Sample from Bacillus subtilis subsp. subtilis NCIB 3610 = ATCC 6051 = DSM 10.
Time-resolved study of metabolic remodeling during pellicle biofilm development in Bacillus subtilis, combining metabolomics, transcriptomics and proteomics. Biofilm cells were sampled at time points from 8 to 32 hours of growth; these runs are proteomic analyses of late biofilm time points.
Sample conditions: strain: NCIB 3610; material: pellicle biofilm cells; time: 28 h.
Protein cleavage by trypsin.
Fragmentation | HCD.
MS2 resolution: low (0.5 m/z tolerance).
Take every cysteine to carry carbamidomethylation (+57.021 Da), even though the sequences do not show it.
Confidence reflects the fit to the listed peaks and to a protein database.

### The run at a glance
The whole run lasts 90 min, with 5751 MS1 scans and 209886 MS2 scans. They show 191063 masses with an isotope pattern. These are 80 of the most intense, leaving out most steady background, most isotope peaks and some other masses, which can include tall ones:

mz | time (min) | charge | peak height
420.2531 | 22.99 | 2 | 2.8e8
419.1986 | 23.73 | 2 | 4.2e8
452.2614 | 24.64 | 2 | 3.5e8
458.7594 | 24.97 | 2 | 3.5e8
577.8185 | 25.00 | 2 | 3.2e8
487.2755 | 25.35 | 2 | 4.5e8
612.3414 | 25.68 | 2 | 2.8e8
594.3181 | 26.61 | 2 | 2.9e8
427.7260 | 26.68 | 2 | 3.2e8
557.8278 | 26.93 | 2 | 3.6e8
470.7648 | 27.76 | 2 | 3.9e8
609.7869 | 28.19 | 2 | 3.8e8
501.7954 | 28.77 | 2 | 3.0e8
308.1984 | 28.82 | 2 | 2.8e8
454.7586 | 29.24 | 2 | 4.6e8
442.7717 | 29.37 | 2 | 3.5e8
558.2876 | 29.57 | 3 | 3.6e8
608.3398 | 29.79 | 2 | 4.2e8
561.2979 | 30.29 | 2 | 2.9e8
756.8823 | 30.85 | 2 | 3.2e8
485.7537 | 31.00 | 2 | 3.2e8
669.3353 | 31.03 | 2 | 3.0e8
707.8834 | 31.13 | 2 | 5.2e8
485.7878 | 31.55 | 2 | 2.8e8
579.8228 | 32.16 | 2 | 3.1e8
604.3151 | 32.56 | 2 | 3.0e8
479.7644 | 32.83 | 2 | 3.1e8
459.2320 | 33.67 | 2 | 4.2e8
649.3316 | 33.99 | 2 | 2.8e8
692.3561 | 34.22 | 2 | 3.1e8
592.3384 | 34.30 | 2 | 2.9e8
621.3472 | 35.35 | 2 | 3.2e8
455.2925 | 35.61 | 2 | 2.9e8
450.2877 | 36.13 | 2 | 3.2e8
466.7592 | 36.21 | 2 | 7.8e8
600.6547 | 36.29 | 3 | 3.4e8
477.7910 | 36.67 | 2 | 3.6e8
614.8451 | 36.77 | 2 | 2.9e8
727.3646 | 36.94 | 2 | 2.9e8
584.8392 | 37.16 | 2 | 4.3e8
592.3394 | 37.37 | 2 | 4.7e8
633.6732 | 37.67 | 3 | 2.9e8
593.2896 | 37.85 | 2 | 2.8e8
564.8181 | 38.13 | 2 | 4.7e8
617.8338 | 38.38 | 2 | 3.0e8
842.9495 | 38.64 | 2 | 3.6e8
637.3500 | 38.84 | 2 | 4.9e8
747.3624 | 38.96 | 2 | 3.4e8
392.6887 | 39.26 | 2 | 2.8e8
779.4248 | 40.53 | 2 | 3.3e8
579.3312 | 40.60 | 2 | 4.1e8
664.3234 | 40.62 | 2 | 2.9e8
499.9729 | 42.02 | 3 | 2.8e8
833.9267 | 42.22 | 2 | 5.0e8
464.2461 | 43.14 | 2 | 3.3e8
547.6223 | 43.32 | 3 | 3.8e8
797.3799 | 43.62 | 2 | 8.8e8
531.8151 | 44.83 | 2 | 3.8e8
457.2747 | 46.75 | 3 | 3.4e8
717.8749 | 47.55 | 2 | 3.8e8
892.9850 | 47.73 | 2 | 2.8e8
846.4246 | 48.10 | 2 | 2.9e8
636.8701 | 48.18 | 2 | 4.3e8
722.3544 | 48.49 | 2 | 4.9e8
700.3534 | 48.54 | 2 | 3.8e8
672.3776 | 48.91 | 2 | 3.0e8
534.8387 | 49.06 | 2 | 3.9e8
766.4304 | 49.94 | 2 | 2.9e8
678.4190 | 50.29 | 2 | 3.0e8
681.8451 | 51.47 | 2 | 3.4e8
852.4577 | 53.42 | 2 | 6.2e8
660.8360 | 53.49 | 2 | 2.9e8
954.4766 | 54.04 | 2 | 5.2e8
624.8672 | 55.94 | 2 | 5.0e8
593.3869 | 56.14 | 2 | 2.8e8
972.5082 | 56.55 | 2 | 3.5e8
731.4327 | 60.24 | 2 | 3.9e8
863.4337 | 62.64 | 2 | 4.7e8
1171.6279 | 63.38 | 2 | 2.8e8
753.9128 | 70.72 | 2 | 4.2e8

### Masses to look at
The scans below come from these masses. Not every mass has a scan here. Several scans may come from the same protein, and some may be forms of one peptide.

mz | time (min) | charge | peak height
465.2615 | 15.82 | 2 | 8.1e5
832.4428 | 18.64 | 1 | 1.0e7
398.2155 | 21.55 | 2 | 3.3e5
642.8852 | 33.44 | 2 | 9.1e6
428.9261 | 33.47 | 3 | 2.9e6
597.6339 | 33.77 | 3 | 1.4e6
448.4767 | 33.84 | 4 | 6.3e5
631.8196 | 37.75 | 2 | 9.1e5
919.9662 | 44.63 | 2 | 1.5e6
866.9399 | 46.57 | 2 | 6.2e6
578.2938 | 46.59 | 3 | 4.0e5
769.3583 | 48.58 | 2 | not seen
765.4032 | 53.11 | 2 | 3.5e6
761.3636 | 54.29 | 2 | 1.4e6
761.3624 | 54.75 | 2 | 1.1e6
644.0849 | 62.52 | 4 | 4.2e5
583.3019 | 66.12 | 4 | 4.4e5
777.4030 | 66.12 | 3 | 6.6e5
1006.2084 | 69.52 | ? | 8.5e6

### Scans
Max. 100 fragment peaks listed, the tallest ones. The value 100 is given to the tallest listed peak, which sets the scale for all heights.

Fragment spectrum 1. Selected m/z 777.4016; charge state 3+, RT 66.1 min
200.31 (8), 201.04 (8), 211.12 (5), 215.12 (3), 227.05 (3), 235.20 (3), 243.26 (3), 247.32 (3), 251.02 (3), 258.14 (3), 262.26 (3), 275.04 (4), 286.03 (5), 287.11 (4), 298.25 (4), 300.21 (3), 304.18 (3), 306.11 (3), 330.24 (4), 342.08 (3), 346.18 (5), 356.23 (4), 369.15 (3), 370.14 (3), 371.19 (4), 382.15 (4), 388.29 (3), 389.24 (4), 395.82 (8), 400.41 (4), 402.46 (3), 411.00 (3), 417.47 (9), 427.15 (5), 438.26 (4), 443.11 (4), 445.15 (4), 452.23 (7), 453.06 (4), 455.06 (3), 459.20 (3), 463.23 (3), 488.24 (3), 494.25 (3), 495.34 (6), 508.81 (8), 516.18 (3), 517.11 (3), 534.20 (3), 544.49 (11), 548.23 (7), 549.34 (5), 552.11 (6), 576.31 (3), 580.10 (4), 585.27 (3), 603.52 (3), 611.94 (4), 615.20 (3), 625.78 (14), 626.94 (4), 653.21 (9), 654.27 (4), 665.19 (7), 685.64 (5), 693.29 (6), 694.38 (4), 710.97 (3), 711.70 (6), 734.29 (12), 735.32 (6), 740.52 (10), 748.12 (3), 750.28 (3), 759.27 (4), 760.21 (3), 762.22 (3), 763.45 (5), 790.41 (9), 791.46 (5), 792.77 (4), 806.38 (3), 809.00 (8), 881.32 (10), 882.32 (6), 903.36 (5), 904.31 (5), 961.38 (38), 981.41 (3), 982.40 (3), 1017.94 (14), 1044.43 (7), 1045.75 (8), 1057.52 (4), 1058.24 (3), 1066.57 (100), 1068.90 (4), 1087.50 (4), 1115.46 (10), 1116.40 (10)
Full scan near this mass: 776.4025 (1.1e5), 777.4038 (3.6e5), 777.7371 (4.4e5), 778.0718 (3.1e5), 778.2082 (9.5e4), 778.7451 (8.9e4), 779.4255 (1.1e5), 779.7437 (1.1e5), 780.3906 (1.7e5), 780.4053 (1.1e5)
Likeliest peptide: AQPISFAHHLLAYFWMLER 0.99
From: Argininosuccinate lyase (argH, O34858)
Labelled peaks:
mz,ion
961.38,y15^2
1017.94,y16^2
734.29,y5
881.32,y6
1115.46,y8
790.41,b14-NH3^2 or b14-H2O^2
1044.43,y7
548.23,y4
735.32,y5 iso1
882.32,y6 iso1
304.18,y2

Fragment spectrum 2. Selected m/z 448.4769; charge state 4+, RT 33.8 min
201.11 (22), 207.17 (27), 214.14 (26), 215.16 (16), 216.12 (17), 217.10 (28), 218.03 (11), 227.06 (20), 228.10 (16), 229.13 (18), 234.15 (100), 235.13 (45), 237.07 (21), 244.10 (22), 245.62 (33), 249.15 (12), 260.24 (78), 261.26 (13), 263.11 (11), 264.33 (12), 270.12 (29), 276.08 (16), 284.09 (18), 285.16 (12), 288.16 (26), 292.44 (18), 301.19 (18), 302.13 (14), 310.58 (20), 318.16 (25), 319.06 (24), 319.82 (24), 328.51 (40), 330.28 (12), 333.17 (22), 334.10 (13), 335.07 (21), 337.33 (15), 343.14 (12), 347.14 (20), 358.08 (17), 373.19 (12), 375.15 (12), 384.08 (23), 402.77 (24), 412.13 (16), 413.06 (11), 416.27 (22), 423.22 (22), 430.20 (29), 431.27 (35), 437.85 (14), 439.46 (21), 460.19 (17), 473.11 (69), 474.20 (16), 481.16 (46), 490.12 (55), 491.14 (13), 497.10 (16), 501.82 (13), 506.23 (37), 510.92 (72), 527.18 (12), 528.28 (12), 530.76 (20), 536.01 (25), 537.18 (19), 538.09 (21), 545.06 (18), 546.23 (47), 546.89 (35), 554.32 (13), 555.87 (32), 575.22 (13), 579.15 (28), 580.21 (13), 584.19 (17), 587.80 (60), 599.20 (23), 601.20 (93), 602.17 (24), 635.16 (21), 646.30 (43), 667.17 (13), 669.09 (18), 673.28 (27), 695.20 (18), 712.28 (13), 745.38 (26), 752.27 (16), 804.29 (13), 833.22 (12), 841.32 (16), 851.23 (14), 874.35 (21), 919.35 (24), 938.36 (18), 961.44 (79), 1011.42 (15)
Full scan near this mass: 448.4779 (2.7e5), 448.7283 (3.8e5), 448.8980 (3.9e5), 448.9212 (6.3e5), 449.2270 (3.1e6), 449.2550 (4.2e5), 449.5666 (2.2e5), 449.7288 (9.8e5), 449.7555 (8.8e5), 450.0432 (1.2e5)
Likeliest peptide: SRNDQVATDMHLYLK 0.99
From: Argininosuccinate lyase (argH, O34858)
Labelled peaks:
mz,ion
601.20,b5
260.24,y2
510.92,y8^2
473.11,b4
546.23,y9^2
673.28,y5
602.17,b5 iso1
919.35,y7
244.10,b2
423.22,y3
216.12,a2
460.19,y7^2
358.08,b3
474.20,b4 iso1
804.29,y6

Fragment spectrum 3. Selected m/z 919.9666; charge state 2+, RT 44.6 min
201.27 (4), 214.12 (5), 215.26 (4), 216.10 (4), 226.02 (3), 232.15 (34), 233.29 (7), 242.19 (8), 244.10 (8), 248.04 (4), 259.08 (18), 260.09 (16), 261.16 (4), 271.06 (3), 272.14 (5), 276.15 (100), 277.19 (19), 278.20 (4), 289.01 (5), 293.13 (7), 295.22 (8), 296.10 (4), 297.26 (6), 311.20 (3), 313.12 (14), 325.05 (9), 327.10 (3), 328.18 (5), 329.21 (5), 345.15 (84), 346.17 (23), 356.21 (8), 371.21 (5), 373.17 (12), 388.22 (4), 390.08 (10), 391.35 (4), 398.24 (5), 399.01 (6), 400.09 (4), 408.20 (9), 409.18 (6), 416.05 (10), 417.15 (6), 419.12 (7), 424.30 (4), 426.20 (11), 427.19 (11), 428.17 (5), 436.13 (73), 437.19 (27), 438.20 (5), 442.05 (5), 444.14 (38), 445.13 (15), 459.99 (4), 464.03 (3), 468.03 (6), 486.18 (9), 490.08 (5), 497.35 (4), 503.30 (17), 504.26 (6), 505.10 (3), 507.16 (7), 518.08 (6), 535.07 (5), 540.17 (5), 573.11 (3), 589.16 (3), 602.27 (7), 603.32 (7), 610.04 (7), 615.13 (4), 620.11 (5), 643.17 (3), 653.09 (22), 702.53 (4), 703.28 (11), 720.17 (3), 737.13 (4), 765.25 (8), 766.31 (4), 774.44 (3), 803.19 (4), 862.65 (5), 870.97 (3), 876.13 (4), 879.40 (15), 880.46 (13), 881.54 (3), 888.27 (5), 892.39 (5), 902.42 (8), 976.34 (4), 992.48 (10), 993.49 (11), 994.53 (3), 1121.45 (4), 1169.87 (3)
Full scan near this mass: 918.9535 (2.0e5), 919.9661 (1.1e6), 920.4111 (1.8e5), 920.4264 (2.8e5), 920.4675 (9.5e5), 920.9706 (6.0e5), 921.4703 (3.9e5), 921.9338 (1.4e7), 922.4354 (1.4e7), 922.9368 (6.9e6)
Likeliest peptide: FQCVPSQINYVINTR 0.75; alternatively FQCVPSQINYVITNR 0.25
From: Transcriptional regulator CtsR (ctsR, P37568), if the peptide is right
Labelled peaks (top candidate):
mz,ion
276.15,y2 or b2
436.13,b3
437.19,b3 iso1
653.09,y11^2
259.08,b2-NH3 or y2-NH3
503.30,y4
879.40,y7
373.17,y3-NH3
390.08,y3
992.48,y8
486.18,y4-NH3
408.20,a3
602.27,y5
507.16,a4
419.12,b3-NH3
518.08,b4-NH3
504.26,y4 iso1
615.13,b5-NH3
248.04,a2

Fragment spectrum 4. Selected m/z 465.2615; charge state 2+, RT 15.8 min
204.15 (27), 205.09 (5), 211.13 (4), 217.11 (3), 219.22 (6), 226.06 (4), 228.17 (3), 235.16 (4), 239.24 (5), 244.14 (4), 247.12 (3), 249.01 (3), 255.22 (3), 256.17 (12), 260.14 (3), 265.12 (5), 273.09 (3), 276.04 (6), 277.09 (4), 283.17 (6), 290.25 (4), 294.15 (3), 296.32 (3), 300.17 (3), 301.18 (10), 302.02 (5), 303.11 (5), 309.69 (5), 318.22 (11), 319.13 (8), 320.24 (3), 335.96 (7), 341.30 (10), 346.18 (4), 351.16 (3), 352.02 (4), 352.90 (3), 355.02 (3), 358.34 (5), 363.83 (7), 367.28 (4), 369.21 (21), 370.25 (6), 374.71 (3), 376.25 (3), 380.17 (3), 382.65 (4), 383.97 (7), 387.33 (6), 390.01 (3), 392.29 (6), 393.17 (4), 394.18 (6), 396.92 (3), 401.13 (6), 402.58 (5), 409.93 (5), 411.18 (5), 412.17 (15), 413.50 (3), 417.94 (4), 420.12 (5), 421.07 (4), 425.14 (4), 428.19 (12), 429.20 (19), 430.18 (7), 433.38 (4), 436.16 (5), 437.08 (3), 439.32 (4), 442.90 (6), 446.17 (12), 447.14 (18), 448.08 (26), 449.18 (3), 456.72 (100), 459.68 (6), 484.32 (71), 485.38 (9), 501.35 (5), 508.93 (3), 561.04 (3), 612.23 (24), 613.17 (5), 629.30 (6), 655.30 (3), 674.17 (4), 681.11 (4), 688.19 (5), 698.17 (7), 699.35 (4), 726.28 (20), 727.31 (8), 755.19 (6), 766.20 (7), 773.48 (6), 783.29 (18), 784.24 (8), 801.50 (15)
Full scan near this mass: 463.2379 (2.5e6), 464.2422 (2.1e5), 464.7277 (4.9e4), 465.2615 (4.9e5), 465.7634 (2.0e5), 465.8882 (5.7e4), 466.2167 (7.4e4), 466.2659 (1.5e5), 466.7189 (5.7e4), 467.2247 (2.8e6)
Likeliest peptide: RVLDQNGK 0.99
From: Transcriptional regulator CtsR (ctsR, P37568)
Labelled peaks:
mz,ion
484.32,b4
204.15,y2
612.23,b5
369.21,b3
726.28,b6
429.20,y4-NH3
783.29,b7
256.17,b2
446.17,y4
318.22,y3
301.18,y3-NH3
341.30,a3
485.38,b4 iso1
727.31,b6 iso1
784.24,b7 iso1
430.18,y4-NH3 iso1
370.25,b3 iso1
613.17,b5 iso1
228.17,a2
351.16,b3-H2O

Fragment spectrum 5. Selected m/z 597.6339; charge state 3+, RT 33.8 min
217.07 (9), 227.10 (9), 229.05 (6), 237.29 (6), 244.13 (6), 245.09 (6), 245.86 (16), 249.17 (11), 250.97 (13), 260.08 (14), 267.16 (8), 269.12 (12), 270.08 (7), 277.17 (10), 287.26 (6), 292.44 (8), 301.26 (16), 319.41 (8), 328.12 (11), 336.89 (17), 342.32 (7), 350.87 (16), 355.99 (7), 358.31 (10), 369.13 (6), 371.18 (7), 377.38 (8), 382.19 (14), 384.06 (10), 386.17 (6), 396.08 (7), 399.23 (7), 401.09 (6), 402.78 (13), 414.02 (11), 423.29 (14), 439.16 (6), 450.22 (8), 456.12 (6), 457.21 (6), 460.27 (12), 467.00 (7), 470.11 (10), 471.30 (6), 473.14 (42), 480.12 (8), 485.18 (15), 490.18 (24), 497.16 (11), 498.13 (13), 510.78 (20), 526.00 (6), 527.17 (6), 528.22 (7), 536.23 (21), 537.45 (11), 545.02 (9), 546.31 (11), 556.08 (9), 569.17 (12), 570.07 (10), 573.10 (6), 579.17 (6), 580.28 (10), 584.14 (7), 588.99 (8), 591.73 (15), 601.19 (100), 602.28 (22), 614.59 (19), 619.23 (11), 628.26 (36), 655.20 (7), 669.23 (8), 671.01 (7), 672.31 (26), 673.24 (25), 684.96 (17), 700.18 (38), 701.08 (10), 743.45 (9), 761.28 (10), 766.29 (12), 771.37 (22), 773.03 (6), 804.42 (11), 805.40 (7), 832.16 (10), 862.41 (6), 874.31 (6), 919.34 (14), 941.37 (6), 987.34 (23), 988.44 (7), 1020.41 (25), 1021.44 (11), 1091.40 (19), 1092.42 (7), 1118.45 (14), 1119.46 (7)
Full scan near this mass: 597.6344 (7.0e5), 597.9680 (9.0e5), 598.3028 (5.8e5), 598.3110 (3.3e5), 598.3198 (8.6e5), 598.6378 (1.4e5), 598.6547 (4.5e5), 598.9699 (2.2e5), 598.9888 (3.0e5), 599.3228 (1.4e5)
The same neutral mass as scan 2, at another charge and at about the same time. Shared peaks include that scan's b5, y2, y3, y6, y7, y7^2, y8^2 and y9^2.
Likeliest peptide: SRNDQVATDMHLYLK 0.99
From: Argininosuccinate lyase (argH, O34858)
Labelled peaks:
mz,ion
601.19,b5
473.14,b4
700.18,b6
628.26,b11^2
1020.41,y8
987.34,b9
771.37,b7
602.28,b5 iso1
536.23,y4
510.78,y8^2
1091.40,y9
684.96,b12^2
591.73,p-H2O^3
1118.45,b10
919.34,y7
423.29,y3
260.08,y2
402.78,y6^2
766.29,b13^2
460.27,y7^2
546.31,y9^2
1021.44,y8 iso1
804.42,y6
701.08,b6 iso1
1092.42,y9 iso1
584.14,b5-NH3
805.40,y6 iso1
1119.46,b10 iso1
988.44,b9 iso1
244.13,b2
456.12,b4-NH3
386.17,b7^2

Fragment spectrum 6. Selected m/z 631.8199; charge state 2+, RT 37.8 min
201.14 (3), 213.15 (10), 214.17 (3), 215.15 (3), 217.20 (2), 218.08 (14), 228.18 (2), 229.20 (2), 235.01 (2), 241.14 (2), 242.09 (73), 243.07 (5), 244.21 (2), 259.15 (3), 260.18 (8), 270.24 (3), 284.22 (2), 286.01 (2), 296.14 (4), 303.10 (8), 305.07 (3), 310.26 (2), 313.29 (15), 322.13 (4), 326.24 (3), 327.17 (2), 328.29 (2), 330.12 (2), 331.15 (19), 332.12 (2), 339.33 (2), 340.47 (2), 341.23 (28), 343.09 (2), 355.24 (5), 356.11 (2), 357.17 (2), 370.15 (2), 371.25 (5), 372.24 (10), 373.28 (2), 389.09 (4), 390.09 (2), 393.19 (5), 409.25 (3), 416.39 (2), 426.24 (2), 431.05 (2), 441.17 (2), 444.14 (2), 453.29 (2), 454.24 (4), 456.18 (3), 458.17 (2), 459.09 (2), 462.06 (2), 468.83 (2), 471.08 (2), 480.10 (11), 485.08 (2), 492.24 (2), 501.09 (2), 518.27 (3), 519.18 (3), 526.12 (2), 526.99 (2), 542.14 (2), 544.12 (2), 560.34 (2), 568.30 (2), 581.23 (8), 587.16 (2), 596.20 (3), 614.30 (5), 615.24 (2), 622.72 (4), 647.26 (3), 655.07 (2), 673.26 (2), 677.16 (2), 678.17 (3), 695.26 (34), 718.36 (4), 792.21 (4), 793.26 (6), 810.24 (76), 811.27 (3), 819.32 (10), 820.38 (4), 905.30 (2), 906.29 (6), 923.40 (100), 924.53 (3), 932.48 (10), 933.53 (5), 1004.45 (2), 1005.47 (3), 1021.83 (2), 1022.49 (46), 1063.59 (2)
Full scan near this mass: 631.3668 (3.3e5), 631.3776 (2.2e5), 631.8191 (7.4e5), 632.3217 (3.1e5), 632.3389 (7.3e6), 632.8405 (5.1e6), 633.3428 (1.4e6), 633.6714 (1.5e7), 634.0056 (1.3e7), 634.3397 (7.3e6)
Likeliest peptide: CGILTAEEELK 0.90
From: Argininosuccinate lyase (argH, O34858)
Labelled peaks:
mz,ion
242.09,y2-H2O
331.15,b3
218.08,b2
819.32,y7
932.48,y8
372.24,y3-NH3
303.10,a3
260.18,y2
371.25,y3-H2O
933.53,y8 iso1
718.36,y6
820.38,y7 iso1
518.27,y4
647.26,y5
444.14,b4
426.24,b4-H2O
373.28,y3-NH3 iso1

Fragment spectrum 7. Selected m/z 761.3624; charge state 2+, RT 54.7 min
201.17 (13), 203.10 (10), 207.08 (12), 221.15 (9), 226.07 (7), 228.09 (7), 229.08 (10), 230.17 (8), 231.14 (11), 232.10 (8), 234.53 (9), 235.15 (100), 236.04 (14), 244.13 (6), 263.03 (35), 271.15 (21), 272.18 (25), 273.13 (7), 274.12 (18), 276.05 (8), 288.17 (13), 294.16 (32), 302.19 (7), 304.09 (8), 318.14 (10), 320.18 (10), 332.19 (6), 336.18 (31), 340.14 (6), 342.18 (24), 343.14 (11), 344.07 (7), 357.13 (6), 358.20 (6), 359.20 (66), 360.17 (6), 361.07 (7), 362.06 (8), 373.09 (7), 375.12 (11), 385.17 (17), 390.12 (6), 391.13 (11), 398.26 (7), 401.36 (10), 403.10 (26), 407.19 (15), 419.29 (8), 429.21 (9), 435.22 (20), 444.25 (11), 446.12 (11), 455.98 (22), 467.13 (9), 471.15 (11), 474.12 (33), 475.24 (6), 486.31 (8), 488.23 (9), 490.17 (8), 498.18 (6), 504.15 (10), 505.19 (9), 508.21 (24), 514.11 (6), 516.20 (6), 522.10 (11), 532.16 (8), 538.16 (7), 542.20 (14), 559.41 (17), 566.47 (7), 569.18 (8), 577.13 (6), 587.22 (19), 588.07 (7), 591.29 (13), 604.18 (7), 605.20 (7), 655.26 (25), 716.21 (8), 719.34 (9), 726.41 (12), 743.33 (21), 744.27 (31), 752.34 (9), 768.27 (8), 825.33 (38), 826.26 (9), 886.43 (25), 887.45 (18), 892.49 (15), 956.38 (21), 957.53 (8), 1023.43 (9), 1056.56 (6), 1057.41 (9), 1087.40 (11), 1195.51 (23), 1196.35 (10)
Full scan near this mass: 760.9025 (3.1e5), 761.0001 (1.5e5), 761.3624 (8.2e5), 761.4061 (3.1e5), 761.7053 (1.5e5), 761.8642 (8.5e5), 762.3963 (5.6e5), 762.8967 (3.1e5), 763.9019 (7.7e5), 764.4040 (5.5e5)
Likeliest peptide: VYGDMMGLFTIM(ox)K 0.99
From: Argininosuccinate lyase (argH, O34858)
Labelled peaks:
mz,ion
235.15,a2
825.33,y7
263.03,b2
294.16,y2
655.26,y5
508.21,y4
956.38,y8
435.22,b4
407.19,y3
1087.40,y9
320.18,b3
752.34,p-H2O^2
826.26,y7 iso1
490.17,y4-H2O
957.53,y8 iso1
276.05,y2-H2O
768.27,y6
302.19,b3-H2O
538.16,a5
390.12,y3-NH3

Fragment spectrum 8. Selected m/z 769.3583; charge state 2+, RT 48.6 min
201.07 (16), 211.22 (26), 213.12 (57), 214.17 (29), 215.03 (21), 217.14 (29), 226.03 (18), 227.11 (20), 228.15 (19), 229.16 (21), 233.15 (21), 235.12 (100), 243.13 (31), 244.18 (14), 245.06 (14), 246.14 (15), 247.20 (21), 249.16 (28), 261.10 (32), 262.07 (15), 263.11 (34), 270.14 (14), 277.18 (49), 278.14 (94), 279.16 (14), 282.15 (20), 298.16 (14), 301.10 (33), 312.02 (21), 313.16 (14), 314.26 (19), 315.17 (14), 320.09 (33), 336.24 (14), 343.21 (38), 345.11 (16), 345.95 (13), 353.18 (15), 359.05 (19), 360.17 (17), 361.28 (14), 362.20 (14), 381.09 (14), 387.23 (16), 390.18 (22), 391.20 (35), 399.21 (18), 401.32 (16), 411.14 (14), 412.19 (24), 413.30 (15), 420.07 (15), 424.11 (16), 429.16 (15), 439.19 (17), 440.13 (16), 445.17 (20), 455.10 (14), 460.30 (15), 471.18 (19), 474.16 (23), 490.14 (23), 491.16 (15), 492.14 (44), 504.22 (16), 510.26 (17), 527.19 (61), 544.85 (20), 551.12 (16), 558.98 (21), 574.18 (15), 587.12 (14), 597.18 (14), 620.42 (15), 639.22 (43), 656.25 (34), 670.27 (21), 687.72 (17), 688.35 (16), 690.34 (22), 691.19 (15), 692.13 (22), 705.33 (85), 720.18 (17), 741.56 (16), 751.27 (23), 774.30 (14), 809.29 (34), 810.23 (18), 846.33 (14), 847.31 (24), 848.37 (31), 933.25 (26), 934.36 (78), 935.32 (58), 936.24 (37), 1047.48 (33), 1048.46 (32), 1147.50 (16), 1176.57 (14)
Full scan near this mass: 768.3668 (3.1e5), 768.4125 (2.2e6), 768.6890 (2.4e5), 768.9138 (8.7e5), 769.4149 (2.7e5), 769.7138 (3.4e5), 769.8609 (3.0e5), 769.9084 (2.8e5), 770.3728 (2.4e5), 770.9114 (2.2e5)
Likeliest peptide: VYGDM(ox)M(ox)GLFTIMK 0.99
From: Argininosuccinate lyase (argH, O34858)
Labelled peaks:
mz,ion
235.12,a2
278.14,y2
492.14,y4
639.22,y5
391.20,y3
809.29,y7
263.11,b2
320.09,b3
810.23,y7 iso1
1147.50,b10
245.06,b2-H2O

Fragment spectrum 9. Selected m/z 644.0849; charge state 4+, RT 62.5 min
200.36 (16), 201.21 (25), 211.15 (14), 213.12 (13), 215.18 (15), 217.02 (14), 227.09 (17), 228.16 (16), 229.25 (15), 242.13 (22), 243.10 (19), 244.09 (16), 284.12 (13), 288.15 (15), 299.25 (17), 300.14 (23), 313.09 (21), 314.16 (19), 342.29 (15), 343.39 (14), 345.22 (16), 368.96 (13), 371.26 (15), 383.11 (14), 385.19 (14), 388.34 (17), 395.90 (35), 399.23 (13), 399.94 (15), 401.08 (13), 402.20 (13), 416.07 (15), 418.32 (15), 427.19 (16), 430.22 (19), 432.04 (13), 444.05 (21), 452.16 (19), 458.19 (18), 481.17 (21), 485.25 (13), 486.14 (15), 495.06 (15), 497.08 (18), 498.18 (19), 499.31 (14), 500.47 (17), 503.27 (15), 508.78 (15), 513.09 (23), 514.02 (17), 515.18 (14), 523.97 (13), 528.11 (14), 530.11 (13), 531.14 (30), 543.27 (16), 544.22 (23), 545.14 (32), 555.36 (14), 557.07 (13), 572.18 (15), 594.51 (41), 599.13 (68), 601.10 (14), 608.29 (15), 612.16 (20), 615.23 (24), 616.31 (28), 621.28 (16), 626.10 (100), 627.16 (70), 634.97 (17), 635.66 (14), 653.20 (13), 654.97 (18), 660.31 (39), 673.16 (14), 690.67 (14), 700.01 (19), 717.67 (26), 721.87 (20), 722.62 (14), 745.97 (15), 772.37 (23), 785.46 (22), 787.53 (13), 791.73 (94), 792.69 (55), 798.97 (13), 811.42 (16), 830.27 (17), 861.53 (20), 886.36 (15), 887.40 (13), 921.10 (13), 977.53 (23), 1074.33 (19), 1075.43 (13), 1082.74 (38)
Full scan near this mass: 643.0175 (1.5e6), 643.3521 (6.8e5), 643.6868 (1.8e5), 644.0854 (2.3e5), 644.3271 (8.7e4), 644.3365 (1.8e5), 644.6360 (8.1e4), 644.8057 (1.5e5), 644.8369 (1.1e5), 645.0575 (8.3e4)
Relative to scan 1, the neutral mass is about 243.13 Da heavier. Shifted by that mass, divided by the ion's charge: that scan's y4 to 791.73 (y6 here), y5 to 977.53 (y7 here), y15^2 to 1082.74 (y17^2 here).
Likeliest peptide: AQPISFAHHLLAYFWMLERDK 0.99
From: Argininosuccinate lyase (argH, O34858)
Labelled peaks:
mz,ion
791.73,y6
792.69,y6 iso1
660.31,y5
1082.74,y17^2
977.53,y7
861.53,y13^2
418.32,y3
798.97,b14^2

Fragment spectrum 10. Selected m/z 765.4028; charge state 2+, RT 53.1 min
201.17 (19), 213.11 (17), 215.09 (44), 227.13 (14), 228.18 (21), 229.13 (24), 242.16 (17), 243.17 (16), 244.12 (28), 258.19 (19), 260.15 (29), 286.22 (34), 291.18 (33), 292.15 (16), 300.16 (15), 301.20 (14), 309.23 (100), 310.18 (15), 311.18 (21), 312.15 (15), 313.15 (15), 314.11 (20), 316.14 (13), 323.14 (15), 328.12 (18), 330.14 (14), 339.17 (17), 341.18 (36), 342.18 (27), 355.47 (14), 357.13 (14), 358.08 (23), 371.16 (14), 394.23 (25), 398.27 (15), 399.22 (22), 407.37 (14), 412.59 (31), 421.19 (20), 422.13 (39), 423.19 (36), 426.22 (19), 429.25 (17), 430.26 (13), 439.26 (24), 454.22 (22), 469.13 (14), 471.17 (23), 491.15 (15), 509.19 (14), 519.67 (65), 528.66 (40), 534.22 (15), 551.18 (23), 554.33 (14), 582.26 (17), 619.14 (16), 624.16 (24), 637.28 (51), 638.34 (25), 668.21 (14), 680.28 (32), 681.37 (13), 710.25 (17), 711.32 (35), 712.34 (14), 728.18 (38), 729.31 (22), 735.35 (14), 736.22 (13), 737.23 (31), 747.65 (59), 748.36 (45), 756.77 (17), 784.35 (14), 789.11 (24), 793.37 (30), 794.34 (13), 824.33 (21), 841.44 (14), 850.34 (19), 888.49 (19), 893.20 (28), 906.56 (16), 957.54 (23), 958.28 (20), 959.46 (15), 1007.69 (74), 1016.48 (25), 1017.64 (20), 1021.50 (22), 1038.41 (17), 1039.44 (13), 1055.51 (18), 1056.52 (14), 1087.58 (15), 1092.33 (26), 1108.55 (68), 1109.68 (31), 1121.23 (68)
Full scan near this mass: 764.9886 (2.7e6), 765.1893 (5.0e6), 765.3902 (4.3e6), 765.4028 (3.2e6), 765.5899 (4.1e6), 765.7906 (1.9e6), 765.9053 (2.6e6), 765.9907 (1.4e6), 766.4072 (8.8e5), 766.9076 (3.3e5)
Likeliest peptide: GHNISDIIEQYLK 0.99
From: Transcriptional regulator CtsR (ctsR, P37568)
Labelled peaks:
mz,ion
1108.55,y9
422.13,b4
680.28,y5
1109.68,y9 iso1
737.23,b7
793.37,y6
260.15,y2
624.16,b6
551.18,y4
1021.50,y8
888.49,y7-H2O
850.34,b8
242.16,y2-H2O
906.56,y7
491.15,b5-H2O
534.22,y4-NH3
509.19,b5
681.37,y5 iso1
794.34,y6 iso1

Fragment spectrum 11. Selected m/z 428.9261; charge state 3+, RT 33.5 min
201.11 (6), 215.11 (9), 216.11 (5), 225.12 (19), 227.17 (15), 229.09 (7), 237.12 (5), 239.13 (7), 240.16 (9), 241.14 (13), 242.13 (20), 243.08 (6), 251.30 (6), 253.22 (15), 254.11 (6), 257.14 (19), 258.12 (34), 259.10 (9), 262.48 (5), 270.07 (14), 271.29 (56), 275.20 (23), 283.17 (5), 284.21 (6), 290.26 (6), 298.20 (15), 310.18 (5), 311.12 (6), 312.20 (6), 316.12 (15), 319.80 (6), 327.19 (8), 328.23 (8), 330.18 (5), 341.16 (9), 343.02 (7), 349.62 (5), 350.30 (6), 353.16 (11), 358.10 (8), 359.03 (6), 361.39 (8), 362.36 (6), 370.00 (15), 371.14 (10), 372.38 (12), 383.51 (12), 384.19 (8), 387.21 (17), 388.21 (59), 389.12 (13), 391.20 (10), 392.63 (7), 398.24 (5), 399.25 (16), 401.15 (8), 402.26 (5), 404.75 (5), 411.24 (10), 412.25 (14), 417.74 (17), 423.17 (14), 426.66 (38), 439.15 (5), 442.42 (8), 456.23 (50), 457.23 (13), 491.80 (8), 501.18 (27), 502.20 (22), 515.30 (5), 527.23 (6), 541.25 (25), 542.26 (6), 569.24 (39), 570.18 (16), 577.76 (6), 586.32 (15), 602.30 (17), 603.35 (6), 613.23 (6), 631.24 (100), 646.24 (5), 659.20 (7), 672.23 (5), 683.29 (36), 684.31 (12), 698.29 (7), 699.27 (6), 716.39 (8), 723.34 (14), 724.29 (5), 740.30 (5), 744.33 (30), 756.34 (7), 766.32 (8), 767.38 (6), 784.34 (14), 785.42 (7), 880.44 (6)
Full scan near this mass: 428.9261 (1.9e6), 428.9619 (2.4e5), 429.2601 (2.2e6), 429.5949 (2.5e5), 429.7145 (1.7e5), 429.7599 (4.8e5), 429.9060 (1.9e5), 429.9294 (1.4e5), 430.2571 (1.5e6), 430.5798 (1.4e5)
Likeliest peptide: IREGLNTLLQK 0.99
From: Argininosuccinate lyase (argH, O34858)
Labelled peaks:
mz,ion
388.21,y3
456.23,b4
569.24,b5
683.29,b6
258.12,y2-NH3
501.18,y4
275.20,y2
242.13,a2
257.14,y2-H2O
602.30,y5
570.18,b5 iso1
399.25,b3
586.32,y10^2
784.34,b7
270.07,b2
423.17,p-H2O^3
457.23,b4 iso1
389.12,y3 iso1
684.31,b6 iso1
716.39,y6
392.63,b7^2
785.42,b7 iso1
603.35,y5 iso1
439.15,b4-NH3

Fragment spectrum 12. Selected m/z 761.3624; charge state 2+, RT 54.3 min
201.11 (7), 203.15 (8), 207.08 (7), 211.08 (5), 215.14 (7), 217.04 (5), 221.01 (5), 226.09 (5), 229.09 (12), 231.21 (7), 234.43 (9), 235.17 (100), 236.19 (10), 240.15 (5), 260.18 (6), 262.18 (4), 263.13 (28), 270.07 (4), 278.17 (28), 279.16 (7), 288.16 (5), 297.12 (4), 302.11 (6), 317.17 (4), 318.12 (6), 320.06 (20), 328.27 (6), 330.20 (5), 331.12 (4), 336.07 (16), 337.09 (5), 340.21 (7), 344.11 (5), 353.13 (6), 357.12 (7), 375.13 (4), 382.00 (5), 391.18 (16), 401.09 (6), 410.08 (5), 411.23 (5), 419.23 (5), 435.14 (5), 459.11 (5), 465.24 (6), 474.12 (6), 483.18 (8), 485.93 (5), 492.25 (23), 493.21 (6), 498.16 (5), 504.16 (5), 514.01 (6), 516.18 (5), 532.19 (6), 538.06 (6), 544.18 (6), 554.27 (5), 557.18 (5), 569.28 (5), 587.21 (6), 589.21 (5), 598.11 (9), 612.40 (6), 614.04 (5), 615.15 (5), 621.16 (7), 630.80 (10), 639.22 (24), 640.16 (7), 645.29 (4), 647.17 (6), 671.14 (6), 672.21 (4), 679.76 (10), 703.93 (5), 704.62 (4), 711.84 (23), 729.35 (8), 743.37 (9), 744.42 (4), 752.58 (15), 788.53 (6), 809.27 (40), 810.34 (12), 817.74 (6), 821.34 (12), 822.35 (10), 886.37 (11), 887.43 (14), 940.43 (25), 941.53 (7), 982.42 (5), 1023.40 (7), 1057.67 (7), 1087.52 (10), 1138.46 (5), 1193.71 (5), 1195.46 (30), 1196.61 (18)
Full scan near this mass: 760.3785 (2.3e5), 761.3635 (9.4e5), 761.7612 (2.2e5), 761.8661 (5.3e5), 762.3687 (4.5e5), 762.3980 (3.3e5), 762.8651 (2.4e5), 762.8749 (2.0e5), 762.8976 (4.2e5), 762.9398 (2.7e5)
The same precursor as scan 7 and at about the same time. A modification may sit on another residue here, which would move the fragments between the two sites. Shared peaks include scan 7's b2, b3, b4 and y9.
Likeliest peptide: VYGDM(ox)MGLFTIMK 0.90; alternatively VYGDMM(ox)GLFTIMK 0.10
From: Argininosuccinate lyase (argH, O34858)
Labelled peaks (top candidate):
mz,ion
235.17,a2
809.27,y7
263.13,b2
278.17,y2
940.43,y8
639.22,y5
492.25,y4
711.84,y12^2
320.06,b3
391.18,y3
810.34,y7 iso1
1087.52,y9
640.16,y5 iso1
941.53,y8 iso1
493.21,y4 iso1
302.11,b3-H2O
554.27,a5
435.14,b4

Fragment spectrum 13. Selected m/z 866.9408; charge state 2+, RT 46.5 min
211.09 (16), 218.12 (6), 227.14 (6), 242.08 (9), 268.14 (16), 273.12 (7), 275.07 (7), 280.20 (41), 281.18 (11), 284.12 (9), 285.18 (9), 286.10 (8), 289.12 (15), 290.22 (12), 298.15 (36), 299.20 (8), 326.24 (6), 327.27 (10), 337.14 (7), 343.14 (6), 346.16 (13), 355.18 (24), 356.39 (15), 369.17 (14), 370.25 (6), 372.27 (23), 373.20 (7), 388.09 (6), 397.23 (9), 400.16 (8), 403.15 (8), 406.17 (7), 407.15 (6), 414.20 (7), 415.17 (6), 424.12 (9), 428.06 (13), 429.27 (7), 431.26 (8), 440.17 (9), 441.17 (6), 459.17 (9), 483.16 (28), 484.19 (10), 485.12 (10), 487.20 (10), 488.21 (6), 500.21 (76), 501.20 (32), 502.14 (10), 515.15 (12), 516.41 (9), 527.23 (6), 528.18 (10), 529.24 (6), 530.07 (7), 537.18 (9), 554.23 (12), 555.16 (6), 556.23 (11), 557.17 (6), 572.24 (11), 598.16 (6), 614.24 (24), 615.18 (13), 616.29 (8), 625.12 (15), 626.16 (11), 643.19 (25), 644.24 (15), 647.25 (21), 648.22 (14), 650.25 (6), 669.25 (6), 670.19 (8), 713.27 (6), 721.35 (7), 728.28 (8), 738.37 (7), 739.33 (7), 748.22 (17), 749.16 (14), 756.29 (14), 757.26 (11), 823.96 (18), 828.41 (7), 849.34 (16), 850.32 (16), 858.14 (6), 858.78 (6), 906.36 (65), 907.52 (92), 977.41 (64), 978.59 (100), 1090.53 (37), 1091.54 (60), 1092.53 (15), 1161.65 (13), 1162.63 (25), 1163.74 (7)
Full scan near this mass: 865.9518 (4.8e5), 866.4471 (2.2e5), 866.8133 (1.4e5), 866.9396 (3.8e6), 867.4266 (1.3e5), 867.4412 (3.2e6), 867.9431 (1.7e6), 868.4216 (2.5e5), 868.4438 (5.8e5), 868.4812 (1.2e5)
Likeliest peptide: SPLGCGALAGTTFPIDR 0.99
From: Argininosuccinate lyase (argH, O34858)
Labelled peaks:
mz,ion
500.21,y4
906.36,y8
977.41,y9
280.20,b3-H2O
1090.53,y10
298.15,b3
501.20,y4 iso1
483.16,y4-NH3
643.19,b7
355.18,b4
647.25,y5
748.22,y6
849.34,y7
625.12,b7-H2O
756.29,b8
1161.65,y11
554.23,b6-H2O
515.15,b5
572.24,b6
484.19,y4-NH3 iso1
487.20,a5
728.28,a8
403.15,y3
738.37,b8-H2O
337.14,b4-H2O
273.12,y2-NH3

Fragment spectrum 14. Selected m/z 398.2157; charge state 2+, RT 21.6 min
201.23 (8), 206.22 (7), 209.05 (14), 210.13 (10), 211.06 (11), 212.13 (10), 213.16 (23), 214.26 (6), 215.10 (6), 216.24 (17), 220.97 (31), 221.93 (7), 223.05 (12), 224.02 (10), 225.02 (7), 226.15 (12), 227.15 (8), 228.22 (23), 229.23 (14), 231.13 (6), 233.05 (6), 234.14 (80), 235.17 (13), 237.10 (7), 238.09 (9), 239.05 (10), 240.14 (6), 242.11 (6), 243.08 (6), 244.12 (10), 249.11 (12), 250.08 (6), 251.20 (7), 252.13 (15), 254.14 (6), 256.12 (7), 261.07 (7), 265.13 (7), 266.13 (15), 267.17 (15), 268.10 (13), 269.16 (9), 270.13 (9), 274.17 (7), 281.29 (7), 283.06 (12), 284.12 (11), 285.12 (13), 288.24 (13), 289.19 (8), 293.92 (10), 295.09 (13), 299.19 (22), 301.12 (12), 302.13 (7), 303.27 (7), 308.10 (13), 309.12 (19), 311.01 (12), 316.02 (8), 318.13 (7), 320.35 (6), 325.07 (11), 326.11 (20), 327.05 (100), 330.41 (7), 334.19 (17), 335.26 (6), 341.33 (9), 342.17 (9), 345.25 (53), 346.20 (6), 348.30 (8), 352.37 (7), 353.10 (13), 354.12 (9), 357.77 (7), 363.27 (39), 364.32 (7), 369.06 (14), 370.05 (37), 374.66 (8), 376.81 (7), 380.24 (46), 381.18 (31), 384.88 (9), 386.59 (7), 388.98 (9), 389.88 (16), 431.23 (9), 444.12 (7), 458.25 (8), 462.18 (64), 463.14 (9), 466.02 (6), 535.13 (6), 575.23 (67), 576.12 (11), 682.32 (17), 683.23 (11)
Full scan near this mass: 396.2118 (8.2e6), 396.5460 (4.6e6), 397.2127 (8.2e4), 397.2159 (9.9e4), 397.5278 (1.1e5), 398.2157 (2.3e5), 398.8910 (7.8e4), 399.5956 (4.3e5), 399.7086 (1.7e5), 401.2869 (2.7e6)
Likeliest peptide: GYIVESK 0.95
From: Transcriptional regulator CtsR (ctsR, P37568)
Labelled peaks:
mz,ion
234.14,y2
575.23,y5
462.18,y4
363.27,y3
370.05,y6^2
220.97,b2
334.19,b3
576.12,y5 iso1
463.14,y4 iso1
444.12,y4-H2O
364.32,y3 iso1

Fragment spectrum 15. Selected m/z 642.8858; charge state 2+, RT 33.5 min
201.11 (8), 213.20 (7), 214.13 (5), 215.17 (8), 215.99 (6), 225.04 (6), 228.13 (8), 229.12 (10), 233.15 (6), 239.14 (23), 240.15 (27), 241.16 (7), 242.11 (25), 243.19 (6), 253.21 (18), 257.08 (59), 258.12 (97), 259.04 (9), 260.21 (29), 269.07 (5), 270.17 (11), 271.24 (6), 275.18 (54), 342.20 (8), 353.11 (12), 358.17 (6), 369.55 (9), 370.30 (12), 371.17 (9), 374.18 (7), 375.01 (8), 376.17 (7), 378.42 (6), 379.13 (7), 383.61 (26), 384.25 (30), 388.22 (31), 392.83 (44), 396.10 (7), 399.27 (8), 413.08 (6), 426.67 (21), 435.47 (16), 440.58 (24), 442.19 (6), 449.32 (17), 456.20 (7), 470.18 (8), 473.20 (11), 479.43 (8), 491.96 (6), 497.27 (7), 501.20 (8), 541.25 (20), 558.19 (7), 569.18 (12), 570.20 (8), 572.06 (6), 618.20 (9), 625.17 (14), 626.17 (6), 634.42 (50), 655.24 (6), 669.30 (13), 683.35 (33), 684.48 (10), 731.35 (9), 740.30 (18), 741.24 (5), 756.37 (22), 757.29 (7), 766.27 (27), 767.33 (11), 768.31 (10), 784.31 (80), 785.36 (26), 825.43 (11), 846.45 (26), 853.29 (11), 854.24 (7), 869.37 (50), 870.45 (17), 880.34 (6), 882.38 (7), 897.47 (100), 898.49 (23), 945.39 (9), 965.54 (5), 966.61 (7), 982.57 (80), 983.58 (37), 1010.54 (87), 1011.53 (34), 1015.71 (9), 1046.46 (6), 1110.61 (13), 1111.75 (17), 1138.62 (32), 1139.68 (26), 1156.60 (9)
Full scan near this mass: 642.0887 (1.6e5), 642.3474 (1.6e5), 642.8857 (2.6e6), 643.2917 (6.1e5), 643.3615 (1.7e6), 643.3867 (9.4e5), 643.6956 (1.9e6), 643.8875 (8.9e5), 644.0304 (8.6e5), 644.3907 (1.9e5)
Same neutral mass as scan 11, in a different charge state and at about the same time. The peaks in common include scan 11's b4, b5, b6, b7, b7^2, y2, y3 and y4.
Likeliest peptide: IREGLNTLLQK 0.99
From: Argininosuccinate lyase (argH, O34858)
Labelled peaks:
mz,ion
897.47,b8
258.12,y2-NH3
1010.54,b9
784.31,b7
257.08,y2-H2O
275.18,y2
392.83,b7^2
1011.53,b9 iso1
683.35,b6
1138.62,b10
388.22,y3
1139.68,b10 iso1
785.36,b7 iso1
242.11,a2
898.49,b8 iso1
756.37,a7
253.21,b2-NH3
1110.61,a10
370.30,y3-H2O
569.18,b5
270.17,b2
684.48,b6 iso1
399.27,b3
501.20,y4
456.20,b4

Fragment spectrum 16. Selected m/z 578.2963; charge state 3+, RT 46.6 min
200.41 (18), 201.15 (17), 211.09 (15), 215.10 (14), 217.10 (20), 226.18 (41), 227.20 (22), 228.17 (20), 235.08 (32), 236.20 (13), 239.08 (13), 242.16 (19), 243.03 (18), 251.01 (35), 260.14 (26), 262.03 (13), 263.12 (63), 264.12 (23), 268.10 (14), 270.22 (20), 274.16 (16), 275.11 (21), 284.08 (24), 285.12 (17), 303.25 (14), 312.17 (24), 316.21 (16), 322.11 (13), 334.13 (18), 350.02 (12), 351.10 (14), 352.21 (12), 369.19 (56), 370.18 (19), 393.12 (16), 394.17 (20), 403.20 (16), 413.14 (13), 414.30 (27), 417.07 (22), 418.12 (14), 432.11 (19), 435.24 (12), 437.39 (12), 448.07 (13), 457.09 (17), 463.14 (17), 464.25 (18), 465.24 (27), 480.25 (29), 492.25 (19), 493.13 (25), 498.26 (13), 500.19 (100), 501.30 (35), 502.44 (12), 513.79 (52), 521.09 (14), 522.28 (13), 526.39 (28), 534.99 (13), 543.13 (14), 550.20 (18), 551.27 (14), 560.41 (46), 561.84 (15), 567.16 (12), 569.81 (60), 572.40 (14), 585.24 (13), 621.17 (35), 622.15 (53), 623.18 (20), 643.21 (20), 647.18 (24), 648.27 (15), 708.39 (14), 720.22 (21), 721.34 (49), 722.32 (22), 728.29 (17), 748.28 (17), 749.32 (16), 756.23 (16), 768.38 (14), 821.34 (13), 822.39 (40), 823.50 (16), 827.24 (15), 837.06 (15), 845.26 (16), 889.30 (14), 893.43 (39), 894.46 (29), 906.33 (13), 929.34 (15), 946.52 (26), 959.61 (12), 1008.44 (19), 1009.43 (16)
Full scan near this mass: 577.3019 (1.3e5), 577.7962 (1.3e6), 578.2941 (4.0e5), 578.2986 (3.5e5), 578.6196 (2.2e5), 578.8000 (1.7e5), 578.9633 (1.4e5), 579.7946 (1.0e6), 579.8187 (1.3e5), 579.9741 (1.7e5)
Same neutral mass as scan 13, at another charge and at about the same time. Shared peaks include that scan's b7, b8, y3, y4, y6 and y8.
Likeliest peptide: SPLGCGALAGTTFPIDR 0.90
From: Argininosuccinate lyase (argH, O34858)
Labelled peaks:
mz,ion
500.19,y4
501.30,y4 iso1
414.30,b9^2
270.22,a3
643.21,b7
748.28,y6
403.20,y3
756.23,b8
906.33,y8

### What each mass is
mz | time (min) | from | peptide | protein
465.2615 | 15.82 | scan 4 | RVLDQNGK | ctsR
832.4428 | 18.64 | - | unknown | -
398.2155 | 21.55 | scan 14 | GYIVESK | ctsR
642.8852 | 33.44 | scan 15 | IREGLNTLLQK | argH
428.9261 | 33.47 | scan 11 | IREGLNTLLQK | argH
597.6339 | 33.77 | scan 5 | SRNDQVATDMHLYLK | argH
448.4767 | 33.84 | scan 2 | SRNDQVATDMHLYLK | argH
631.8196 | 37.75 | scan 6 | CGILTAEEELK | argH
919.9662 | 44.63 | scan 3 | FQCVPSQINYVINTR (uncertain) | ctsR, if the peptide is right
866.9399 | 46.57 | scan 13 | SPLGCGALAGTTFPIDR | argH
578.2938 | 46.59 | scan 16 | SPLGCGALAGTTFPIDR | argH
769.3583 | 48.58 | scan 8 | VYGDM(ox)M(ox)GLFTIMK | argH
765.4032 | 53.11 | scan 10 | GHNISDIIEQYLK | ctsR
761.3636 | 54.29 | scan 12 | VYGDM(ox)MGLFTIMK (site uncertain) | argH
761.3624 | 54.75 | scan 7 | VYGDMMGLFTIM(ox)K | argH
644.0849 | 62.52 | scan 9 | AQPISFAHHLLAYFWMLERDK | argH
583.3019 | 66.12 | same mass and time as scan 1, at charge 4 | AQPISFAHHLLAYFWMLER | argH
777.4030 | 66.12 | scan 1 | AQPISFAHHLLAYFWMLER | argH
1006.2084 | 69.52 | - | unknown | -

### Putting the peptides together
- Scans 1, 2, 5, 6, 7, 8, 9, 11, 12, 13, 15 and 16: 7 peptides of Argininosuccinate lyase (argH, O34858). These scans cover residues 48-69, 108-122, 160-180, 193-209 and 299-311 of its 461 residues.
- Scans 4, 10 and 14: 3 peptides of Transcriptional regulator CtsR (ctsR, P37568). These scans cover residues 2-22 and 56-62 of its 154 residues. Scan 3 may belong here too.